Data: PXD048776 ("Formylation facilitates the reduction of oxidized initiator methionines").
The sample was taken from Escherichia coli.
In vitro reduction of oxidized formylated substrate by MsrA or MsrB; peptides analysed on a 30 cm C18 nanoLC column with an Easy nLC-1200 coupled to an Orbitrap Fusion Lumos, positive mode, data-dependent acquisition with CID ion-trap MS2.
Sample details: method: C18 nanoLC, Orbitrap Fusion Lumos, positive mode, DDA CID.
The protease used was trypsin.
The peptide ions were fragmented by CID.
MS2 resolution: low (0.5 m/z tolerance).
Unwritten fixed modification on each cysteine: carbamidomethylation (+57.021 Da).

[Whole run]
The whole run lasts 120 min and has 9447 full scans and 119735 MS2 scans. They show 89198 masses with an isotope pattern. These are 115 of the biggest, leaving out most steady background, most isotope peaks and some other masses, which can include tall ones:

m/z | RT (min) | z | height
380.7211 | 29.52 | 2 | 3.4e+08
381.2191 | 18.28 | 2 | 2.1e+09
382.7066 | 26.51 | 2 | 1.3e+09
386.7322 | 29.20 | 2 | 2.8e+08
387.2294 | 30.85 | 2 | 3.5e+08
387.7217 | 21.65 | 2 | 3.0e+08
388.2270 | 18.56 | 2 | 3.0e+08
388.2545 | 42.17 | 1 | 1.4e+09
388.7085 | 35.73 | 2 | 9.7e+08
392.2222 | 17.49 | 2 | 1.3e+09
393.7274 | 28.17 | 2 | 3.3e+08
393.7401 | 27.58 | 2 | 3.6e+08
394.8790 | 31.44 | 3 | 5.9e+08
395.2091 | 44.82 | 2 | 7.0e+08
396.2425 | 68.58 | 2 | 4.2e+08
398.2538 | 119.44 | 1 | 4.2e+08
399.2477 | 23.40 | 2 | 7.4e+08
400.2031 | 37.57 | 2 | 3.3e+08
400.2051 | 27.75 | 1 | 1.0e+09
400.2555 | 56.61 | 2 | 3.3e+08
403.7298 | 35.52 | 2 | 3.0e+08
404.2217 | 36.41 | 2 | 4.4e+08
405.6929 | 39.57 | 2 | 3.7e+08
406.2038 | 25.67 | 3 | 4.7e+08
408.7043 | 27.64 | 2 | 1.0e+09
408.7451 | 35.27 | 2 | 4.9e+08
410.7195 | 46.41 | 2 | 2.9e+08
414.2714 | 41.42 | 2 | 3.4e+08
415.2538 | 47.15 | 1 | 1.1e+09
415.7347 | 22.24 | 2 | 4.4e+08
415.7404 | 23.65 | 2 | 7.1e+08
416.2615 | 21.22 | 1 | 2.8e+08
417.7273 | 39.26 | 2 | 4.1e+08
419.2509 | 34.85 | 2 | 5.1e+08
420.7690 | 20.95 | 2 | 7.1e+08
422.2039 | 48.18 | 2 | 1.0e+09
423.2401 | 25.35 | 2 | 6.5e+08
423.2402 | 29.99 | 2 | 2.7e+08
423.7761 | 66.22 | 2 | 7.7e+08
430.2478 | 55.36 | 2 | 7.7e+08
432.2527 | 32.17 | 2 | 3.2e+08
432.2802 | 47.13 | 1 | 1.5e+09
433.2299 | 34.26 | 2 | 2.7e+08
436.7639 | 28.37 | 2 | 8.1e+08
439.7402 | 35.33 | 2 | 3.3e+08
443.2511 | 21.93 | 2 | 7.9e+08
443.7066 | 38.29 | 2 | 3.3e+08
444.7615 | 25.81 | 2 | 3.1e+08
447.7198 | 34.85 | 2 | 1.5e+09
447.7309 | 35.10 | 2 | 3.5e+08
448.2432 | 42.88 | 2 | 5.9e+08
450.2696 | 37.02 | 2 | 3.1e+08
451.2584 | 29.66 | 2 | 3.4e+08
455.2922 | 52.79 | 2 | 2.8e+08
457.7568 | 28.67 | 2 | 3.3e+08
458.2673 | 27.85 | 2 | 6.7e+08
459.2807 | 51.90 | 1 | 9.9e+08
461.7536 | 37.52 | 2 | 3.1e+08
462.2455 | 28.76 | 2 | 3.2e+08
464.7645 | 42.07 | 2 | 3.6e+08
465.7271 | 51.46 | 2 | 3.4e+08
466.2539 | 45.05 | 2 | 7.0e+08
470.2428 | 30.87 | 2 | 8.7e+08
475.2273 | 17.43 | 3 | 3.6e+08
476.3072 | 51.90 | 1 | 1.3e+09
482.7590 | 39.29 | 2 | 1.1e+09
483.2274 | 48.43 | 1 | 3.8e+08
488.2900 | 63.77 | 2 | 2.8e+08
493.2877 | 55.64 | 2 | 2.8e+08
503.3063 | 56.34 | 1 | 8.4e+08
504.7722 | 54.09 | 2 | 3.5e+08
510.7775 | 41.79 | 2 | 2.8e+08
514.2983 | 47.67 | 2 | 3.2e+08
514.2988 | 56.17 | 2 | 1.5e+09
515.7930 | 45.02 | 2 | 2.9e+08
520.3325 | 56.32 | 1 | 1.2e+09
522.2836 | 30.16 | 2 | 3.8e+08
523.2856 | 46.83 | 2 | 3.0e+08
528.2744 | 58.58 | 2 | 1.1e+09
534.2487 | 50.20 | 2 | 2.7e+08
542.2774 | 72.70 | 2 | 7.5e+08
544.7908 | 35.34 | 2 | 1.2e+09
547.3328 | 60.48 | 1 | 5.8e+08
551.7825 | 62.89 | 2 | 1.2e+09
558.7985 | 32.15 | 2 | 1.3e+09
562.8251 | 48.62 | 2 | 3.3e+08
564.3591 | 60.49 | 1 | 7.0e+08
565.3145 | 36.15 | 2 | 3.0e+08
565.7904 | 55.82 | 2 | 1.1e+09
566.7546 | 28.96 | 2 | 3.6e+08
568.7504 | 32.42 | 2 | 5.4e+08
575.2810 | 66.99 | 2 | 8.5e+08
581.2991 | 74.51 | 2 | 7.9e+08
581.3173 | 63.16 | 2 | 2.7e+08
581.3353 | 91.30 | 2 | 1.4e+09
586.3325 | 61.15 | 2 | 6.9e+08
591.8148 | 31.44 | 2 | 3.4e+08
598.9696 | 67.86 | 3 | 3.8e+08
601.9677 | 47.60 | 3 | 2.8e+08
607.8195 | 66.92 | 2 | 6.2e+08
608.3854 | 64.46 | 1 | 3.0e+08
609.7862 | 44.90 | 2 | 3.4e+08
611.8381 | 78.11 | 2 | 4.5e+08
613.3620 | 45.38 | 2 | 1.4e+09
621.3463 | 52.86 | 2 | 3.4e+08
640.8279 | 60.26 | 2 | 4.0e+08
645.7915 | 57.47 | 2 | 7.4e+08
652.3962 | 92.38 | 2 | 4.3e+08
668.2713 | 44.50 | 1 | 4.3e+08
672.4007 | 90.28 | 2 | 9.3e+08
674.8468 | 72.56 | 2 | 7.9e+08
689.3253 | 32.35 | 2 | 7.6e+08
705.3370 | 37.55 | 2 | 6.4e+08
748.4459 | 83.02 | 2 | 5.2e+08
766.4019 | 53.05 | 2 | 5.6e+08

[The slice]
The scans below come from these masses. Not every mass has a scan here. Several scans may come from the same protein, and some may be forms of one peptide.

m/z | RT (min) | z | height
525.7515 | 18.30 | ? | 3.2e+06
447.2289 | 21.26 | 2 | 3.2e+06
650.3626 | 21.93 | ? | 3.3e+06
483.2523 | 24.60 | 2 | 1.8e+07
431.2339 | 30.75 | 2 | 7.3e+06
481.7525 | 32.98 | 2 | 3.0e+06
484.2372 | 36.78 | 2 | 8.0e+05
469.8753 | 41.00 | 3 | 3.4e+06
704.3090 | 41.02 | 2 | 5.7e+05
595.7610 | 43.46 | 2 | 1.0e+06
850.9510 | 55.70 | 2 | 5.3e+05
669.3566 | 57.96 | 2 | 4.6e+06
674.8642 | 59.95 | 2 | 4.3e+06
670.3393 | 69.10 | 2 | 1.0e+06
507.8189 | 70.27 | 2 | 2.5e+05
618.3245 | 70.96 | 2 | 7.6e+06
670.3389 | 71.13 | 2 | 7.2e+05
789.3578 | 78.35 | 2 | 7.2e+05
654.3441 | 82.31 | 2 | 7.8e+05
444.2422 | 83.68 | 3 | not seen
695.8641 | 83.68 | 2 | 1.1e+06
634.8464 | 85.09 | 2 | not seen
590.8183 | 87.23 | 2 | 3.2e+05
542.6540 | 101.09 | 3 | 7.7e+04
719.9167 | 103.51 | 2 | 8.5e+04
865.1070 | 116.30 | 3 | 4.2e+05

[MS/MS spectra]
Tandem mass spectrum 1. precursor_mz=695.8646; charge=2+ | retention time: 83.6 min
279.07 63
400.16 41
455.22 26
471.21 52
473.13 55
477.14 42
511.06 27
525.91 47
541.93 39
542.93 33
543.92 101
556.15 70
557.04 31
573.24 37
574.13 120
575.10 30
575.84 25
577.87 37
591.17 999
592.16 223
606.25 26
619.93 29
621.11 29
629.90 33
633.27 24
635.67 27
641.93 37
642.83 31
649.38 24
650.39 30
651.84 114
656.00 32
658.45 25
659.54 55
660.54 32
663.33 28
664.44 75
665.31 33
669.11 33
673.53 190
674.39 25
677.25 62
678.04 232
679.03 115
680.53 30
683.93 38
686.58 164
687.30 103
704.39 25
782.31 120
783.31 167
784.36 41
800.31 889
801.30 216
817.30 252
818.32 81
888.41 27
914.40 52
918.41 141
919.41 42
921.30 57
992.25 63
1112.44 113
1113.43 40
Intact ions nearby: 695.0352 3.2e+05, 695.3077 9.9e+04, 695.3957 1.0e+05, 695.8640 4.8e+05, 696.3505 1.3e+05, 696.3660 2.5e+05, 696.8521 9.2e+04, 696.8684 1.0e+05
Peak assignments: 279.07 [y2 +PY] | 477.14 [y4 +PT] | 591.17 [y5 +N] | 704.39 [y6 +I] | 817.30 [y7 +L] | 918.41 [y8 +T] | 473.13 [b5] | 800.31 [b8 +TLI] | 914.40 [b9 +N] | 1112.44 [b11 +PT] | 573.24 [y5-H2O] | 455.22 [b5-H2O] | 556.15 [b6-H2O] | 782.31 [b8-H2O] | 783.31 [b8-NH3] | 574.13 [b6 or y5-NH3] | 686.58 [prec-H2O++] | 557.04 [b6-H2O 13C] | 592.16 [y5 13C] | 784.36 [b8-NH3 13C] | 801.30 [b8 13C] | 818.32 [y7 13C] | 919.41 [y8 13C] | 1113.43 [b11 13C]
Sequences that fit:
1) SANSLTLINPTPY - 0.99

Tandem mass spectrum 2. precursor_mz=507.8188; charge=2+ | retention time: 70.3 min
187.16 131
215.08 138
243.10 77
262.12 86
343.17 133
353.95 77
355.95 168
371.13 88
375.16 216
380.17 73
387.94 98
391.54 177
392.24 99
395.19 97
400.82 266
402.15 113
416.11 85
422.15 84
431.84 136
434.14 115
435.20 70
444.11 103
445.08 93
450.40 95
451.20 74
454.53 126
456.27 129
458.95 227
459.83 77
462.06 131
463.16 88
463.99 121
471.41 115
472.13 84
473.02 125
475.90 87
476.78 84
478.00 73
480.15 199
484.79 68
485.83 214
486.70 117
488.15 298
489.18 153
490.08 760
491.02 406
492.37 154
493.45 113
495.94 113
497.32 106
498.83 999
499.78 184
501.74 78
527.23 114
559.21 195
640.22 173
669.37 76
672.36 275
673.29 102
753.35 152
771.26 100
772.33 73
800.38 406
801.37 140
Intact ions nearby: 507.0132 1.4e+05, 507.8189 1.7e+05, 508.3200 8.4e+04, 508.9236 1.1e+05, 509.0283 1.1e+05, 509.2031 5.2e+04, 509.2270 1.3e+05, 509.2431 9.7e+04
Peak assignments: 262.12 [y2 +SR] | 375.16 [y3 +I] | 488.15 [y4 +I] | 559.21 [y5 +A] | 672.36 [y6 +L] | 800.38 [y7 +Q] | 400.82 [y7++] | 215.08 [b2 +TL] | 343.17 [b3 +Q] | 527.23 [b5 +LA] | 640.22 [b6 +I] | 753.35 [b7 +I] | 498.83 [prec-H2O++] | 673.29 [y6 13C] | 801.37 [y7 13C]
Sequences that fit:
1) TLQLAIISR - 0.99

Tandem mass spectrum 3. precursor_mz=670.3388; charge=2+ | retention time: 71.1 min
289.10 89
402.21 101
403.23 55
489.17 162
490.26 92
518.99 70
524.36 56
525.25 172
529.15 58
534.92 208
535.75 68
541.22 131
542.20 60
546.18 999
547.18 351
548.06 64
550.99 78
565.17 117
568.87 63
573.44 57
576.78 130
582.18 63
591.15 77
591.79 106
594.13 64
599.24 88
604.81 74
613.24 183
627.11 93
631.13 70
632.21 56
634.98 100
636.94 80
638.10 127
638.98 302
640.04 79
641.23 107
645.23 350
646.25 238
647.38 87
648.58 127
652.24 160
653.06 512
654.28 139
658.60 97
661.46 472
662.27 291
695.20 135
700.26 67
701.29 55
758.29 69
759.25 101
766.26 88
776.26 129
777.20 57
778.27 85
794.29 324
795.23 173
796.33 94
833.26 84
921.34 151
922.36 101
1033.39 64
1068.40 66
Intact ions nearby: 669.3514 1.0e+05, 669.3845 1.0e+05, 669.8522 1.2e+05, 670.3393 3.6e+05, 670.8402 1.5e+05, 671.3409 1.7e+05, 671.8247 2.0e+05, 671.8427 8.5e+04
Peak assignments: 289.10 [y2 +NR] | 402.21 [y3 +I] | 489.17 [y4 +S] | 546.18 [y5 +G] | 645.23 [y6 +V] | 758.29 [y7 +L] | 921.34 [y8 +M[+31.9898]] | 1068.40 [y9 +M[+15.9949]] | 534.92 [y9++] | 591.15 [y10++ +L] | 582.18 [b5] | 695.20 [b6 +L] | 794.29 [b7 +V] | 529.15 [y5-NH3] | 776.26 [b7-H2O] | 833.26 [b8-H2O] | 1033.39 [b10-H2O] | 766.26 [a7] | 661.46 [prec-H2O++] | 547.18 [y5 13C] | 777.20 [b7-H2O 13C] | 795.23 [b7 13C] | 922.36 [y8 13C]
Sequences that fit:
1) TGLM[+15.9949]M[+31.9898]LVGSINR - 0.90

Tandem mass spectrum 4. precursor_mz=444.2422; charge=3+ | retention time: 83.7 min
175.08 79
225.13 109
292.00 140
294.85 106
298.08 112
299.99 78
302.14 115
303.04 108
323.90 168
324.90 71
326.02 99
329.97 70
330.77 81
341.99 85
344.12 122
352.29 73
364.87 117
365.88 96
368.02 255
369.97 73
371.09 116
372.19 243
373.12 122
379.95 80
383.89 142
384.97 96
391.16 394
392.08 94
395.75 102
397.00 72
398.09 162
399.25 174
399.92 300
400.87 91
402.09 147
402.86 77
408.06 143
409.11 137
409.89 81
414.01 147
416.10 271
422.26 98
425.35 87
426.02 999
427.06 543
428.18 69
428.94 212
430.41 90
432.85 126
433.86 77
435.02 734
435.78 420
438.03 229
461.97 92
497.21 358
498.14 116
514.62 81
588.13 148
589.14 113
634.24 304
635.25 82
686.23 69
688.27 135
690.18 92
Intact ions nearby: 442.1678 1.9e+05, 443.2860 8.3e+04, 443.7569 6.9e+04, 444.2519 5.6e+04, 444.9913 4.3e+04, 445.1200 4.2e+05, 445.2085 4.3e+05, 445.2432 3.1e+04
Peak assignments: 175.08 [y1 +R] | 402.09 [y3 +VQ] | 422.26 [y7++] | 372.19 [b8++]
Sequences that fit:
1) VSVDSALAWVQR - 0.90

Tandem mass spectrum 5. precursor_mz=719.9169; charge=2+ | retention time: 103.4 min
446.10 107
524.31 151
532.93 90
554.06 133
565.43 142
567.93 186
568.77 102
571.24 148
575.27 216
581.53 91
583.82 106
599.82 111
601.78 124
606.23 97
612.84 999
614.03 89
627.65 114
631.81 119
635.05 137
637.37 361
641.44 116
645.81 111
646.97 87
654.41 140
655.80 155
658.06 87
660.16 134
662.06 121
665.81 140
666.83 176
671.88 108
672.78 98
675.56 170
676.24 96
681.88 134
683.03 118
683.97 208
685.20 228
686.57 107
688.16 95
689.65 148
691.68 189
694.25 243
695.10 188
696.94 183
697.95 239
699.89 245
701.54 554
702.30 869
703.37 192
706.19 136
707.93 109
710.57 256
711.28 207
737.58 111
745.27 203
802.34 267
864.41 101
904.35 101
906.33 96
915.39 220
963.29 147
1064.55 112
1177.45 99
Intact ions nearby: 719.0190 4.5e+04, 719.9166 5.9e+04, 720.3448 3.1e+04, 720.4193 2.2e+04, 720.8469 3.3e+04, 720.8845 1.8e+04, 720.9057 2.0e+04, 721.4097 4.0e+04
Peak assignments: 446.10 [y4] | 575.27 [y5 +E] | 688.16 [y6 +I] | 745.27 [y7 +G] | 802.34 [y8 +G] | 915.39 [y9 +L] | 612.84 [y12++ +PVI] | 524.31 [b5] | 637.37 [b6 +L] | 694.25 [b7 +G] | 864.41 [b9 +GI] | 1064.55 [b11 +EA] | 676.24 [b7-H2O]
Sequences that fit:
1) DVPVILGGIEASLR - 0.99

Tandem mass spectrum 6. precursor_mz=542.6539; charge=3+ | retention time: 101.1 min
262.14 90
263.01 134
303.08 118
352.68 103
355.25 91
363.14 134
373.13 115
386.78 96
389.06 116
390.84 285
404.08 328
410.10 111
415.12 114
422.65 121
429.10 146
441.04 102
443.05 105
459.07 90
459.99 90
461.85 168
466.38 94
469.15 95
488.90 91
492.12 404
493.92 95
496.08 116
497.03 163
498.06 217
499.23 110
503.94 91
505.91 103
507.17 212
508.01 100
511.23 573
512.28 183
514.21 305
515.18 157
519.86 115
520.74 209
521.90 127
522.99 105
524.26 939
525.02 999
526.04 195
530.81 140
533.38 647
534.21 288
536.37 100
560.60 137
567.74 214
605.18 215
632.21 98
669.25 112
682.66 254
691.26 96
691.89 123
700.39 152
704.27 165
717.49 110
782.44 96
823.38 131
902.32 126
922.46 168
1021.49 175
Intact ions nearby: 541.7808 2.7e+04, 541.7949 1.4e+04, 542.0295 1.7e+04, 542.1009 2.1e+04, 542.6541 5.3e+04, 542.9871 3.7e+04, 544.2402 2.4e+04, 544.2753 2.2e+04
Peak assignments: 262.14 [y2 +SR] | 363.14 [y3 +T] | 492.12 [y4 +E] | 605.18 [y5 +I] | 303.08 [y5++] | 704.27 [y6 +V] | 507.17 [y9++ +PLV] | 700.39 [y13++] | 823.38 [b8] | 922.46 [b9 +V] | 461.85 [b9++] | 1021.49 [b10 +V] | 511.23 [b10++] | 567.74 [b11++ +I] | 632.21 [b12++ +E] | 717.49 [b14-H2O++]
Sequences that fit:
1) LLASDIPLVVIETSR - 0.99

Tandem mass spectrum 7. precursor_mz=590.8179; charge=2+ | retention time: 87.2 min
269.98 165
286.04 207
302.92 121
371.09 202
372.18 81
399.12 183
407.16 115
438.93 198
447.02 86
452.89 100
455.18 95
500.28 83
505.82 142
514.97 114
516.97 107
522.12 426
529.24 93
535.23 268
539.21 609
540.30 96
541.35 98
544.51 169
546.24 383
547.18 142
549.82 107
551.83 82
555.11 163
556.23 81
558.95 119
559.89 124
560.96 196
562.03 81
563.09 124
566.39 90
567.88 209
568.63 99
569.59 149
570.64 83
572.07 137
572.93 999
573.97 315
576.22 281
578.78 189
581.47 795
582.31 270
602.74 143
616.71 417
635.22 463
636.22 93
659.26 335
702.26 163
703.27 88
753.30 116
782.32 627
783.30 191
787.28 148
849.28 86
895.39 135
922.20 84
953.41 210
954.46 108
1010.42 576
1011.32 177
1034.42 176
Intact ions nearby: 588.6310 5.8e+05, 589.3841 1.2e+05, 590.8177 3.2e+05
Peak assignments: 407.16 [y3 +M[+15.9949]LK] | 522.12 [y4 +D] | 635.22 [y5 +L] | 782.32 [y6 +F] | 895.39 [y7 +L] | 1010.42 [y8 +D] | 505.82 [y8++] | 286.04 [b3 +AVD] | 399.12 [b4 +L] | 546.24 [b5 +F] | 659.26 [b6 +L] | 1034.42 [b9 +DM[+15.9949]L] | 371.09 [a4] | 581.47 [prec-H2O++] | 547.18 [b5 13C] | 636.22 [y5 13C] | 783.30 [y6 13C] | 1011.32 [y8 13C]
Sequences that fit:
1) AVDLFLDM[+15.9949]LK - 0.99

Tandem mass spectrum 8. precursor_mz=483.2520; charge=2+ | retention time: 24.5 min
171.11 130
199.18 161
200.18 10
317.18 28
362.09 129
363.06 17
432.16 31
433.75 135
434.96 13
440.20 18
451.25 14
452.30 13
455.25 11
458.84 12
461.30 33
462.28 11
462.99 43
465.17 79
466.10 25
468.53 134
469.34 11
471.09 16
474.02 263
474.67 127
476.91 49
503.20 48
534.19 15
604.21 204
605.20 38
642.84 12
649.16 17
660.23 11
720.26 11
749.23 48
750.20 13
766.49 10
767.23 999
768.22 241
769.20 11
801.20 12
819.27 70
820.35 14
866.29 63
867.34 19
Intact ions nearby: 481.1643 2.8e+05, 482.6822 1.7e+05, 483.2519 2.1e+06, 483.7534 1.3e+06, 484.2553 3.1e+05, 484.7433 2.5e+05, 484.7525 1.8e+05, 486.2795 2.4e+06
Peak assignments: 317.18 [y3 +AVK] | 432.16 [y4 +D] | 503.20 [y5 +A] | 604.21 [y6 +T] | 767.23 [y7 +M[+31.9898]] | 866.29 [y8 +V] | 433.75 [y8++] | 199.18 [b2 +VV] | 362.09 [b3 +M[+31.9898]] | 462.99 [b4 +T] | 534.19 [b5 +A] | 720.26 [b7 +DA] | 819.27 [b8 +V] | 749.23 [y7-H2O] | 171.11 [a2] | 474.02 [prec-H2O++] | 363.06 [b3 13C] | 605.20 [y6 13C] | 768.22 [y7 13C] | 820.35 [b8 13C] | 867.34 [y8 13C]
Sequences that fit:
1) VVM[+31.9898]TADAVK - 0.90

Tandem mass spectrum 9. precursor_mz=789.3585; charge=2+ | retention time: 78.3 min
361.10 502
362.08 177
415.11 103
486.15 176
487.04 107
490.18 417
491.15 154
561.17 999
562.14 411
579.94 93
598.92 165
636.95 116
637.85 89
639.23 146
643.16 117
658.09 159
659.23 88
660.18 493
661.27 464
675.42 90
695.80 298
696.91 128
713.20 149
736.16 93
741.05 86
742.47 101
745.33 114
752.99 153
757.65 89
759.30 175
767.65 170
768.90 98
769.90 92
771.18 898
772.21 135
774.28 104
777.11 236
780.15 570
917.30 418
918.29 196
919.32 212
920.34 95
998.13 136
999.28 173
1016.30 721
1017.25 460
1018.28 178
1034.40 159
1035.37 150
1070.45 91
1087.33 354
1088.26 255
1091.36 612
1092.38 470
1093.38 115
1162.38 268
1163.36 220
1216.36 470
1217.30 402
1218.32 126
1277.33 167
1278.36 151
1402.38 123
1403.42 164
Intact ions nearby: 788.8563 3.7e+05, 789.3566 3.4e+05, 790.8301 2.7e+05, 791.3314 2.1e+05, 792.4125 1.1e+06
Peak assignments: 361.10 [y2 +WR] | 490.18 [y3 +E] | 561.17 [y4 +A] | 660.18 [y5 +V] | 759.30 [y6 +V] | 919.32 [y7 +C] | 1034.40 [y8 +D] | 1091.36 [y9 +G] | 1162.38 [y10 +A] | 1277.33 [y11 +D] | 639.23 [y11++] | 695.80 [y12++ +L] | 415.11 [b4] | 486.15 [b5 +A] | 658.09 [b7 +GD] | 917.30 [b9 +CV] | 1016.30 [b10 +V] | 1087.33 [b11 +A] | 1216.36 [b12 +E] | 1402.38 [b13 +W] | 643.16 [y5-NH3] | 780.15 [prec-H2O++] | 362.08 [y2 13C] | 491.15 [y3 13C] | 562.14 [y4 13C] | 659.23 [b7 13C] | 918.29 [b9 13C] | 920.34 [y7 13C] | 1017.25 [b10 13C] | 1088.26 [b11 13C] | 1092.38 [y9 13C] | 1163.36 [y10 13C] | 1217.30 [b12 13C] | 1278.36 [y11 13C]
Sequences that fit:
1) DALDAGDCVVAEWR as its M+1 isotope - 0.90

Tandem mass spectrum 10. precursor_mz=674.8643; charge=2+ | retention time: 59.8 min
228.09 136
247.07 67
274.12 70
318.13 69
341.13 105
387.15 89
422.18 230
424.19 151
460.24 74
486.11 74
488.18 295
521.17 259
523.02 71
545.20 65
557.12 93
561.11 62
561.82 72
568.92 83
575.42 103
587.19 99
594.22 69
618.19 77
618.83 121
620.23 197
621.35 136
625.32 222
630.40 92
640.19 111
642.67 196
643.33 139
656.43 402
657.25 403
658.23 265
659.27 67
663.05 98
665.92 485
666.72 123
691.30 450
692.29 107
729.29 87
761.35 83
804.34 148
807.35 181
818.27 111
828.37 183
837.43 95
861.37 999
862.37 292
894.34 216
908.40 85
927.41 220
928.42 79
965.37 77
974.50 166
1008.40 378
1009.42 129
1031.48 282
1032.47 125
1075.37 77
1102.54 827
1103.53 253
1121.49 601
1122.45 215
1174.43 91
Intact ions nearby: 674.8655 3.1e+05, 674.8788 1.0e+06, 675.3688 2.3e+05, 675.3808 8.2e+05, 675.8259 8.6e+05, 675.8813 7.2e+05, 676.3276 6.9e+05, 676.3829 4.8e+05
Peak assignments: 274.12 [y2 +VR] | 387.15 [y3 +I] | 587.19 [y5 +SL] | 807.35 [y7 +GM[+31.9898]] | 894.34 [y8 +S] | 1008.40 [y9 +N] | 1121.49 [y10 +L] | 561.11 [y10++] | 625.32 [y11++ +Q] | 228.09 [b2 +VQ] | 341.13 [b3 +L] | 1075.37 [b10] | 1174.43 [b11 +V] | 665.92 [prec-H2O++] | 1009.42 [y9 13C] | 1122.45 [y10 13C]
Sequences that fit:
1) VQLNSGM[+31.9898]SLIVR - 0.90

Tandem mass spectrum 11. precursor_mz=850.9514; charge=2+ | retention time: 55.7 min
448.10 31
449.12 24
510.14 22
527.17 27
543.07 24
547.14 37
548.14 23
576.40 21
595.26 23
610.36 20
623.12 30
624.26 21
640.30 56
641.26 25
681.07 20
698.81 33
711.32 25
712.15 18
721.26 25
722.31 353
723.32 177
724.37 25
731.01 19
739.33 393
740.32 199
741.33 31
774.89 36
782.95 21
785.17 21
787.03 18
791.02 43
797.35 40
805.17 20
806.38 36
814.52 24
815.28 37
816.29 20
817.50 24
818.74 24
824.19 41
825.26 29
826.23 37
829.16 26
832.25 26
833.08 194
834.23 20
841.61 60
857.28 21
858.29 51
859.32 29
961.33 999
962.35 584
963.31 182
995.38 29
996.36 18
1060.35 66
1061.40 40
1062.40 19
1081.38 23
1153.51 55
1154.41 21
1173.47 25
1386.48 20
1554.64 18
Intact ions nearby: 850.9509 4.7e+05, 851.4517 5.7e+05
Peak assignments: 961.33 [y9] | 1060.35 [y10 +V] | 1173.47 [y11 +L] | 527.17 [b5] | 640.30 [b6 +L] | 739.33 [b7 +V] | 510.14 [b5-NH3] | 721.26 [b7-H2O] | 722.31 [b7-NH3] | 711.32 [a7] | 641.26 [b6 13C] | 723.32 [b7-NH3 13C] | 740.32 [b7 13C] | 962.35 [y9 13C] | 1061.40 [y10 13C]
Sequences that fit:
1) VLENALVPPM[+15.9949]GESTVK as its M+1 isotope - 0.50
2) anything else - 0.50

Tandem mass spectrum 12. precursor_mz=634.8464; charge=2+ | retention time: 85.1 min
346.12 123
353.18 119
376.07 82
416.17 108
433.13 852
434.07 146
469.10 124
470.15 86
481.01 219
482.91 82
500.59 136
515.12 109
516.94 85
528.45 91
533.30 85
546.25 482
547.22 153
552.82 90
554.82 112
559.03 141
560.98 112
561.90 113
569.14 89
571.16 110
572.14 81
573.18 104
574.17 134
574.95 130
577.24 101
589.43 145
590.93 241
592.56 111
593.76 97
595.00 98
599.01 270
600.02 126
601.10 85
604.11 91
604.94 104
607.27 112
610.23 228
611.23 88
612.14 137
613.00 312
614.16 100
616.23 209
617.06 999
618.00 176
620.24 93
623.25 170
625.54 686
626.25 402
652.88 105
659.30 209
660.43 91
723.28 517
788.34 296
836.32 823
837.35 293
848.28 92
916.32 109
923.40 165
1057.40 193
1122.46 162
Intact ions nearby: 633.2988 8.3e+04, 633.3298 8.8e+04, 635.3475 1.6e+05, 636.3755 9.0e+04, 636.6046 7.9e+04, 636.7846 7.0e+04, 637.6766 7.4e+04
Peak assignments: 346.12 [y3 +QAK] | 433.13 [y4 +S] | 546.25 [y5 +L] | 659.30 [y6 +I] | 788.34 [y7 +E] | 916.32 [y8 +Q] | 353.18 [b3 +[-17.0265]-QQL] | 481.01 [b4 +Q] | 610.23 [b5 +E] | 723.28 [b6 +I] | 836.32 [b7 +L] | 923.40 [b8 +S] | 1122.46 [b10 +QA] | 625.54 [prec-H2O++] | 434.07 [y4 13C] | 547.22 [y5 13C] | 611.23 [b5 13C] | 660.43 [y6 13C] | 837.35 [b7 13C]
Sequences that fit:
1) [-17.0265]-QQLQEILSQAK - 0.99

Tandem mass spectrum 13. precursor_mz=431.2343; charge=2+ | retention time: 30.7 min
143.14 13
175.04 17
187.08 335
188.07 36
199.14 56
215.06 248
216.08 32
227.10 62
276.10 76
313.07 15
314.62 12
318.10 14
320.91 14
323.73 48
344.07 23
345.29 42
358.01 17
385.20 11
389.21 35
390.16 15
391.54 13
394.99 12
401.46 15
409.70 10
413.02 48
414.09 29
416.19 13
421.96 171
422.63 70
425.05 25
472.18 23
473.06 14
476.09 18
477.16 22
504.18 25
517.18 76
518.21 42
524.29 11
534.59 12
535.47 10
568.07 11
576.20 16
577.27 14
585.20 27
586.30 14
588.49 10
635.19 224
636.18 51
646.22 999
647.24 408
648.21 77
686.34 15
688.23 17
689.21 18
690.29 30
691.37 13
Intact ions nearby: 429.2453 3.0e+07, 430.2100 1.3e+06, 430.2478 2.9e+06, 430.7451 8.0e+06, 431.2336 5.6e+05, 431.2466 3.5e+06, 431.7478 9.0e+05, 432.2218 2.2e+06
Peak assignments: 504.18 [y4] | 635.19 [y5 +M] | 227.10 [b2 +LI] | 472.18 [b4 +MN] | 199.14 [a2] | 421.96 [prec-H2O++] | 636.18 [y5 13C]
Sequences that fit:
1) LIMNTNR - 0.75
2) anything else - 0.25

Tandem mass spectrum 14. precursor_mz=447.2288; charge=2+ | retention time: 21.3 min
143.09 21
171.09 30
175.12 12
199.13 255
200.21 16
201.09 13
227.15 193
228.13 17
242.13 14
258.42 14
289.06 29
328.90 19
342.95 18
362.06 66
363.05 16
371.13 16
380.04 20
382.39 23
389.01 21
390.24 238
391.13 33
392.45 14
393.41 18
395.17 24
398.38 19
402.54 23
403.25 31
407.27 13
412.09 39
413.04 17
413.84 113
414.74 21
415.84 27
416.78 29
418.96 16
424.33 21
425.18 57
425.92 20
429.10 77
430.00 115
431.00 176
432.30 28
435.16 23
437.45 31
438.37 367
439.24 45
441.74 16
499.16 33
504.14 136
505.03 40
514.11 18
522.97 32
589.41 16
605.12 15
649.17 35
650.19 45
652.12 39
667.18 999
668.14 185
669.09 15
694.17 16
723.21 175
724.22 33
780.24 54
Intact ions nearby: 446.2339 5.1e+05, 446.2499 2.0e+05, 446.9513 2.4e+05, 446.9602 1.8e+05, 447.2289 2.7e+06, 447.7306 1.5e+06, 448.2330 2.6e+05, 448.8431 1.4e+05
Peak assignments: 289.06 [y2 +NR] | 667.18 [y5 +M[+31.9898]NT] | 780.24 [y6 +I] | 227.15 [b2 +LI] | 649.17 [y5-H2O] | 650.19 [y5-NH3] | 199.13 [a2] | 362.06 [a3] | 390.24 [y3 or b3] | 504.14 [y4 or b4] | 438.37 [prec-H2O++] | 668.14 [y5 13C]
Sequences that fit:
1) LIM[+31.9898]NTNR - 0.90

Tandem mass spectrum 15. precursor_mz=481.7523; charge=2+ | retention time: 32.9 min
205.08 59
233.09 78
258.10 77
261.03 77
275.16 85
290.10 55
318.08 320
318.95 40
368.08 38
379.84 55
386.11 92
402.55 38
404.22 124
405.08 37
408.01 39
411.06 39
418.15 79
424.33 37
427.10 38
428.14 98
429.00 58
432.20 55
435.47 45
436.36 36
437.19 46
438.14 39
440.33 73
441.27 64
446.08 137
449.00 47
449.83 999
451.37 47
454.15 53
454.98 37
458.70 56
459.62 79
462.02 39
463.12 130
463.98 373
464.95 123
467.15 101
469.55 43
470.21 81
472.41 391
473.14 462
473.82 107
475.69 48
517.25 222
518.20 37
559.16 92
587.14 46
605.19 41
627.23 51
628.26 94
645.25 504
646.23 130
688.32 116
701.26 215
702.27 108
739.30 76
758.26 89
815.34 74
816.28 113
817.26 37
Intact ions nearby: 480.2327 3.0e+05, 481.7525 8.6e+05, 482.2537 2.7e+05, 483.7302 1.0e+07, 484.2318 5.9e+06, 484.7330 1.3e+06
Peak assignments: 275.16 [y2 +QK] | 404.22 [y3 +E] | 517.25 [y4 +L] | 645.25 [y5 +Q] | 758.26 [y6 +I] | 815.34 [y7 +G] | 205.08 [b2 +M[+15.9949]G] | 318.08 [b3 +I] | 446.08 [b4 +Q] | 559.16 [b5 +L] | 688.32 [b6 +E] | 816.28 [b7 +Q] | 258.10 [y2-NH3] | 386.11 [y3-H2O] | 627.23 [y5-H2O] | 628.26 [y5-NH3] | 428.14 [b4-H2O] | 290.10 [a3] | 418.15 [a4] | 473.14 [prec-H2O++] | 405.08 [y3 13C] | 518.20 [y4 13C] | 646.23 [y5 13C] | 817.26 [b7 13C]
Sequences that fit:
1) M[+15.9949]GIQLEQK - 0.99

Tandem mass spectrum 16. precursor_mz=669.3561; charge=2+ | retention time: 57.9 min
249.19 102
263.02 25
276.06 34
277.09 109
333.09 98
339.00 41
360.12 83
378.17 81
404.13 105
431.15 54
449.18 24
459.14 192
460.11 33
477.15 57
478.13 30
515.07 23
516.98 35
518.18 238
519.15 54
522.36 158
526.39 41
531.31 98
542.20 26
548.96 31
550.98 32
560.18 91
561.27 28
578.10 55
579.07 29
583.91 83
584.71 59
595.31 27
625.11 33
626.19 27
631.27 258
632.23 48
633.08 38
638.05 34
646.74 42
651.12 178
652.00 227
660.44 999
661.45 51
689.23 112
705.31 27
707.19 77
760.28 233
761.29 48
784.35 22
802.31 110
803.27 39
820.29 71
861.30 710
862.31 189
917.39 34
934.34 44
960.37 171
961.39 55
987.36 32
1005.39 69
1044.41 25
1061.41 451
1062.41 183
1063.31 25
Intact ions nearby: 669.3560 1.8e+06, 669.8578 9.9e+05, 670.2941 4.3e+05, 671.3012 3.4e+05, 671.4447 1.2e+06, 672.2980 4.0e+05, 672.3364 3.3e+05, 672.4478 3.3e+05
Peak assignments: 276.06 [y2 +TR] | 333.09 [y3 +G] | 404.13 [y4 +A] | 518.18 [y5 +N] | 631.27 [y6 +L] | 760.28 [y7 +E] | 861.30 [y8 +T] | 431.15 [y8++] | 960.37 [y9 +V] | 1061.41 [y10 +T] | 531.31 [y10++] | 277.09 [b2 +YL] | 378.17 [b3 +T] | 477.15 [b4 +V] | 707.19 [b6 +TE] | 820.29 [b7 +L] | 934.34 [b8 +N] | 1005.39 [b9 +A] | 522.36 [y10-H2O++] | 360.12 [b3-H2O] | 459.14 [b4-H2O] | 560.18 [b5-H2O] | 689.23 [b6-H2O] | 802.31 [b7-H2O] | 917.39 [b8-NH3] | 987.36 [b9-H2O] | 249.19 [a2] | 449.18 [a4] | 660.44 [prec-H2O++] | 519.15 [y5 13C] | 561.27 [b5-H2O 13C] | 632.23 [y6 13C] | 761.29 [y7 13C] | 803.27 [b7-H2O 13C] | 862.31 [y8 13C] | 961.39 [y9 13C]
Sequences that fit:
1) YLTVTELNAGTR - 0.99

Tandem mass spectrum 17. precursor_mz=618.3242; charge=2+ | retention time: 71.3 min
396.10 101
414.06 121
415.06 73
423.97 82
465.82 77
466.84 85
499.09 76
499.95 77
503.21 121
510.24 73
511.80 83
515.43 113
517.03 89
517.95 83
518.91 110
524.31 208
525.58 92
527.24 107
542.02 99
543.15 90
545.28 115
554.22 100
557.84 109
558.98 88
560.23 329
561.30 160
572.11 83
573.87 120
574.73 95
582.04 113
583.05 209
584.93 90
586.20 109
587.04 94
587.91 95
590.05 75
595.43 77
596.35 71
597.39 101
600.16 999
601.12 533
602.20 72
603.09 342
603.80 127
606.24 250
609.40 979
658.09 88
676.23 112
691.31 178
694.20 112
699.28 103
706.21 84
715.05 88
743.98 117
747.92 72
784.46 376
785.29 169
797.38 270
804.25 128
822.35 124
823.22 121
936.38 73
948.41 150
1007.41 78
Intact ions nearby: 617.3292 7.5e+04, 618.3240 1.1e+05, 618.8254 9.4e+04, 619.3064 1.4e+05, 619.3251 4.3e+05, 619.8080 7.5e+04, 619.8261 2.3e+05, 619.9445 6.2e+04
Peak assignments: 503.21 [y4] | 560.23 [y5 +G] | 691.31 [y6 +M] | 804.25 [y7 +L] | 948.41 [y9 +GS] | 524.31 [y10++ +V] | 545.28 [b6] | 676.23 [b7 +M] | 465.82 [y9-H2O++] | 414.06 [b5-H2O] | 527.24 [b6-H2O] | 609.40 [prec-H2O++] | 561.30 [y5 13C]
Sequences that fit:
1) STVGSLMGNLTR - 0.99

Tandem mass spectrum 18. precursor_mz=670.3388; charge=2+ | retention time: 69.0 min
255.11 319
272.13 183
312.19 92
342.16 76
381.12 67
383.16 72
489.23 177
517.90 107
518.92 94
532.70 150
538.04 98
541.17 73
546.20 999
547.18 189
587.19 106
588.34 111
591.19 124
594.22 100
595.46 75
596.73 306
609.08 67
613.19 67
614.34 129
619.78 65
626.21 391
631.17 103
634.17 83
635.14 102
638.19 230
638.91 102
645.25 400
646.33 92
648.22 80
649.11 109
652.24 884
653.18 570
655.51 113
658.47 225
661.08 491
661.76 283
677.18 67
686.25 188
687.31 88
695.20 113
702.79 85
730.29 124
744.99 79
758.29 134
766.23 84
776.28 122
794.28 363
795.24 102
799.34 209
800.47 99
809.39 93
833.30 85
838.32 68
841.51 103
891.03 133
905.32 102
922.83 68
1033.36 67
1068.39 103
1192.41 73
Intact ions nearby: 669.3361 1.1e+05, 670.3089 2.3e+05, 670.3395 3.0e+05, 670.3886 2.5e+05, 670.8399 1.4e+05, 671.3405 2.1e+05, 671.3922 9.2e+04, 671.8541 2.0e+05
Same precursor as scan 3, but 2 min earlier. A modification may sit on another residue here, which would move the fragments between the two sites. The peaks in common include that scan's b6, b7, y4, y5, y6, y7, y9 and y10++.
Peak assignments: 489.23 [y4] | 546.20 [y5 +G] | 645.25 [y6 +V] | 758.29 [y7 +L] | 905.32 [y8 +M[+15.9949]] | 1068.39 [y9 +M[+31.9898]] | 591.19 [y10++ +L] | 619.78 [y11++ +G] | 272.13 [b3 +TGL] | 695.20 [b6 +M[+31.9898]M[+15.9949]L] | 794.28 [b7 +V] | 677.18 [b6-H2O] | 776.28 [b7-H2O] | 833.30 [b8-H2O] | 1033.36 [b10-H2O] | 661.08 [prec-H2O++] | 547.18 [y5 13C] | 646.33 [y6 13C] | 795.24 [b7 13C]
Sequences that fit:
1) TGLM[+31.9898]M[+15.9949]LVGSINR - 0.90

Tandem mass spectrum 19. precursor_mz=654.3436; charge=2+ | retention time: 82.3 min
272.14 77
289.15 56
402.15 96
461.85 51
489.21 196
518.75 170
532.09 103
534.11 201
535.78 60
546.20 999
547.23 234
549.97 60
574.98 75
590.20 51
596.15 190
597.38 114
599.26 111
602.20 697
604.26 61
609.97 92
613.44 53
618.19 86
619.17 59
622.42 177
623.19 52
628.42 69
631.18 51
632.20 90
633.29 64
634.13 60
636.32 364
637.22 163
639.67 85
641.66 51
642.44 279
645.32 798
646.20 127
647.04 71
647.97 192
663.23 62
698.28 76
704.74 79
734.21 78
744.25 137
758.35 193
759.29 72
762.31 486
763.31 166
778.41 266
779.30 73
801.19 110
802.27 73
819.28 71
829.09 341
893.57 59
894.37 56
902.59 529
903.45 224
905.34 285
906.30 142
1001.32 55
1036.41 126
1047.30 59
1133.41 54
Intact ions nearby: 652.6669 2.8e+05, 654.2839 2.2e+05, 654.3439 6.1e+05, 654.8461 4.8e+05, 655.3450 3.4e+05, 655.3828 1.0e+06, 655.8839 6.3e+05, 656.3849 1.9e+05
Compared with scan 3, this peptide measures about 31.99 Da lighter. Shared peaks include scan 3's y2, y3, y4, y5 and y7. Moved by the same mass, divided by the ion's charge: scan 3's b6 to 663.23, b7 to 762.31, y9 to 1036.41, y9++ to 518.75.
Peak assignments: 289.15 [y2 +NR] | 402.15 [y3 +I] | 489.21 [y4 +S] | 546.20 [y5 +G] | 758.35 [y7 +LV] | 905.34 [y8 +M[+15.9949]] | 1036.41 [y9 +M] | 518.75 [y9++] | 663.23 [b6] | 762.31 [b7 +V] | 819.28 [b8 +G] | 1133.41 [b11 +SIN] | 532.09 [b5-H2O] | 744.25 [b7-H2O] | 547.23 [y5 13C] | 759.29 [y7 13C] | 763.31 [b7 13C]
Sequences that fit:
1) TGLMM[+15.9949]LVGSINR - 0.95

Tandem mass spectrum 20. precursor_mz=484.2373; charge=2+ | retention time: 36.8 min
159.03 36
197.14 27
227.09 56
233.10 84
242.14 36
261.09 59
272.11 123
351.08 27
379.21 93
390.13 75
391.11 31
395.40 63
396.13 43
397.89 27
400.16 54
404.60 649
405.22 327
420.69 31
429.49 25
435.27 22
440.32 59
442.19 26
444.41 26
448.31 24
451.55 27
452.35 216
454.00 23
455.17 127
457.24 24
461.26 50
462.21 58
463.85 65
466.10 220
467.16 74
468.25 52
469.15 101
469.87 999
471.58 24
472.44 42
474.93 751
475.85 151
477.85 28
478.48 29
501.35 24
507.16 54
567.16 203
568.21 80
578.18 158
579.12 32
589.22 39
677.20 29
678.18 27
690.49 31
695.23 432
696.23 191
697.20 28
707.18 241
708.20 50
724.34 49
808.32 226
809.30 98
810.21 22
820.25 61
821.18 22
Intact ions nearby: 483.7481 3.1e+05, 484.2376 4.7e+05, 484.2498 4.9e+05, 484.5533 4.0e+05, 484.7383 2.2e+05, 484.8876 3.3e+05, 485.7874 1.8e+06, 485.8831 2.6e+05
Peak assignments: 379.21 [y3 +GFR] | 507.16 [y4 +Q] | 578.18 [y5 +A] | 707.18 [y6 +E] | 820.25 [y7 +L] | 261.09 [b2 +M[+15.9949]L] | 390.13 [b3 +E] | 589.22 [b5 +AQ] | 233.10 [a2] | 474.93 [prec-H2O++] | 579.12 [y5 13C] | 708.20 [y6 13C] | 821.18 [y7 13C]
Sequences that fit:
1) M[+15.9949]LEAQGFR - 0.98

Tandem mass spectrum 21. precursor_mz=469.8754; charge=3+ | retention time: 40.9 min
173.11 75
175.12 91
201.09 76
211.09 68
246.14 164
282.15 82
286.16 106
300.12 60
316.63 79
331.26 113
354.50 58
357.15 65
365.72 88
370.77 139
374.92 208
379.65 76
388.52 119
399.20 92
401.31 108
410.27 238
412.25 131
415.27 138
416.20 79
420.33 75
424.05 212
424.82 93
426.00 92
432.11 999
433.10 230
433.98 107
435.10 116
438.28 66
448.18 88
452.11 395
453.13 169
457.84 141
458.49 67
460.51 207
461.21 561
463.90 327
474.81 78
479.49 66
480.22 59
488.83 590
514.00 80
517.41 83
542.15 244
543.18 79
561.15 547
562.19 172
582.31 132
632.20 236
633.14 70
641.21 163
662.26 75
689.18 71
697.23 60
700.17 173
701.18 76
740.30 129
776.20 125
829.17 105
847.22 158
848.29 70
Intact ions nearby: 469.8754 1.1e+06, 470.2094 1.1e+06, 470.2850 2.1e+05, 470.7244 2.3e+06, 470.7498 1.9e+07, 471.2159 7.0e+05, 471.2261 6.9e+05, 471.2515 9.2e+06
Peak assignments: 175.12 [y1 +R] | 246.14 [y2 +A] | 432.11 [y4 +GE] | 561.15 [y5 +E] | 632.20 [y6 +A] | 316.63 [y6++] | 582.31 [y10++] | 542.15 [b4] | 689.18 [b5 +F] | 776.20 [b6 +S] | 847.22 [b7 +A] | 424.05 [b7++] | 488.83 [b8++ +E] | 517.41 [b9++ +G] | 357.15 [y3-H2O] | 379.65 [b6-H2O++] | 388.52 [b6++ or y10+++] | 463.90 [prec-H2O+++] | 433.10 [y4 13C] | 562.19 [y5 13C] | 633.14 [y6 13C]
Sequences that fit:
1) FPHCFSAEGEAR - 0.99

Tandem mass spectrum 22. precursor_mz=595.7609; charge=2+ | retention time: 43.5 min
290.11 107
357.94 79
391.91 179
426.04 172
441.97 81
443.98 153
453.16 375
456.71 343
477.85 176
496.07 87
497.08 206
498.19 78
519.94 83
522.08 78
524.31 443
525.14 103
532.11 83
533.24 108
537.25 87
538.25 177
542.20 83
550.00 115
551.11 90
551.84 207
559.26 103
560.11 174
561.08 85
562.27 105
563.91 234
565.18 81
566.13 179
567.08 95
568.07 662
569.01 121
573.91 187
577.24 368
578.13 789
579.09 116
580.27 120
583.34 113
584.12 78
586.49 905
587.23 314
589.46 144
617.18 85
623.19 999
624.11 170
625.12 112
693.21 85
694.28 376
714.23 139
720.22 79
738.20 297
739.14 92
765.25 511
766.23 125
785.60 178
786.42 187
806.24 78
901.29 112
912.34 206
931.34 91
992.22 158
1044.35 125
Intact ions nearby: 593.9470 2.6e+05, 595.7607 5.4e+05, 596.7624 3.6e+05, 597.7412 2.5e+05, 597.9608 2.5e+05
Peak assignments: 290.11 [y2 +DR] | 453.16 [y3 +Y] | 566.13 [y4 +L] | 623.19 [y5 +G] | 694.28 [y6 +A] | 765.25 [y7 +A] | 912.34 [y8 +M[+15.9949]] | 456.71 [y8++] | 538.25 [y9++ +Y] | 426.04 [b3 +DYM[+15.9949]] | 497.08 [b4 +A] | 568.07 [b5 +A] | 738.20 [b7 +GL] | 901.29 [b8 +Y] | 720.22 [b7-H2O] | 586.49 [prec-H2O++] | 498.19 [b4 13C] | 569.01 [b5 13C] | 624.11 [y5 13C] | 739.14 [b7 13C] | 766.23 [y7 13C]
Sequences that fit:
1) DYM[+15.9949]AAGLYDR - 0.99

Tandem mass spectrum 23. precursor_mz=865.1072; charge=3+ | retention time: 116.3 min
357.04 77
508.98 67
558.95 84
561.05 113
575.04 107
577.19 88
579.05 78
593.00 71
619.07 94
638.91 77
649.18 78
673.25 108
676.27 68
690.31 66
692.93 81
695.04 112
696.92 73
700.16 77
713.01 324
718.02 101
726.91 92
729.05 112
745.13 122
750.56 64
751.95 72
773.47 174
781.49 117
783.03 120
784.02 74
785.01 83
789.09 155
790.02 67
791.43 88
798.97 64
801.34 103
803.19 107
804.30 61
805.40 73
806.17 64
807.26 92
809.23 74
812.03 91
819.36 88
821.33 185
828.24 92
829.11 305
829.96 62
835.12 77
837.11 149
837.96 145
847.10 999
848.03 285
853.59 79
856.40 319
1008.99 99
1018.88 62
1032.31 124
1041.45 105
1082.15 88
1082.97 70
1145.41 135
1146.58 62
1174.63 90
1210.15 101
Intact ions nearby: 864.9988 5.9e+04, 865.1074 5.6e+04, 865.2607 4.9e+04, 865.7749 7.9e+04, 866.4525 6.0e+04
Peak assignments: 577.19 [y5] | 690.31 [y6 +L] | 781.49 [y14++] | 1032.31 [b9] | 1145.41 [b10 +I] | 773.47 [b14++] | 1008.99 [b18++] | 1174.63 [b21++ +FLA] | 1210.15 [b22++ +A] | 829.11 [y15-H2O++] | 1146.58 [b10 13C]
Sequences that fit:
1) DM[+31.9898]ALEDVLIITGELDENLFLAAR - 0.35
2) anything else - 0.65

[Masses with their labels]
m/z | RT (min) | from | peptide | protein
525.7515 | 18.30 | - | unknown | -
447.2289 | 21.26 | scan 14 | LIM[+31.9898]NTNR | hinT
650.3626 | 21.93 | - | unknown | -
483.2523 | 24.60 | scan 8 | VVM[+31.9898]TADAVK | rplD
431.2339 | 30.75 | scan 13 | LIMNTNR (uncertain) | hinT, if the peptide is right
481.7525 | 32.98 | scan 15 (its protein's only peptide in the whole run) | M[+15.9949]GIQLEQK | srlA (rests on one peptide)
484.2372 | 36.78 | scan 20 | M[+15.9949]LEAQGFR | ygiQ
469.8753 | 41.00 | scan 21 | FPHCFSAEGEAR | proQ
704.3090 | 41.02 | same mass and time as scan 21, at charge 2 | FPHCFSAEGEAR | proQ
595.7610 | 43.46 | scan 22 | DYM[+15.9949]AAGLYDR | lapB
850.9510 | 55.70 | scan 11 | VLENALVPPM[+15.9949]GESTVK as its M+1 isotope (uncertain) | fimC, if the peptide is right
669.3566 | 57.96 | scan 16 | YLTVTELNAGTR | fimC
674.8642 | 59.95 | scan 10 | VQLNSGM[+31.9898]SLIVR | proQ
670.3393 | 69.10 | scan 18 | TGLM[+31.9898]M[+15.9949]LVGSINR | ndh
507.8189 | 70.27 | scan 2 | TLQLAIISR | fimC
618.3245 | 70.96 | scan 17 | STVGSLMGNLTR | ndh
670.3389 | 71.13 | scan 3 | TGLM[+15.9949]M[+31.9898]LVGSINR | ndh
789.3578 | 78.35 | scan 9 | DALDAGDCVVAEWR as its M+1 isotope | -
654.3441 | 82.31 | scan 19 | TGLMM[+15.9949]LVGSINR | ndh
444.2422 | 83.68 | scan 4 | VSVDSALAWVQR | nfi
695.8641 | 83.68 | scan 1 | SANSLTLINPTPY | fimC
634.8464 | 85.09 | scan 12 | [-17.0265]-QQLQEILSQAK | mltB
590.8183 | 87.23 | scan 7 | AVDLFLDM[+15.9949]LK | lapB
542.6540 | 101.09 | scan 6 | LLASDIPLVVIETSR | ybaL
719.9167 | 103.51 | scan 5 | DVPVILGGIEASLR | ygiQ
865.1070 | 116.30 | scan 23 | DM[+31.9898]ALEDVLIITGELDENLFLAAR (only a guess) | rplD, if the peptide is right

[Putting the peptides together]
- Scans 1, 2 and 16: 3 peptides of Chaperone protein FimC (fimC, P31697). These scans cover residues 138-146 and 172-196 of its 241 residues. Scan 11 may belong here too.
- Scans 3, 17, 18 and 19: 2 peptides of Type II NADH:quinone oxidoreductase (ndh, P00393). These scans cover residues 372-383 and 414-425 of its 434 residues.
- Scans 5 and 20: 2 peptides of UPF0313 protein YgiQ (ygiQ, Q8XBS7). These scans cover residues 69-76 and 154-167 of its 739 residues.
- Scans 7 and 22: 2 peptides of Lipopolysaccharide assembly protein B (lapB, P0AB60). These scans cover residues 54-63 and 116-125 of its 389 residues.
- Scans 10 and 21: 2 peptides of RNA chaperone ProQ (proQ, Q8XCM4). These scans cover residues 21-32 and 215-226 of its 232 residues.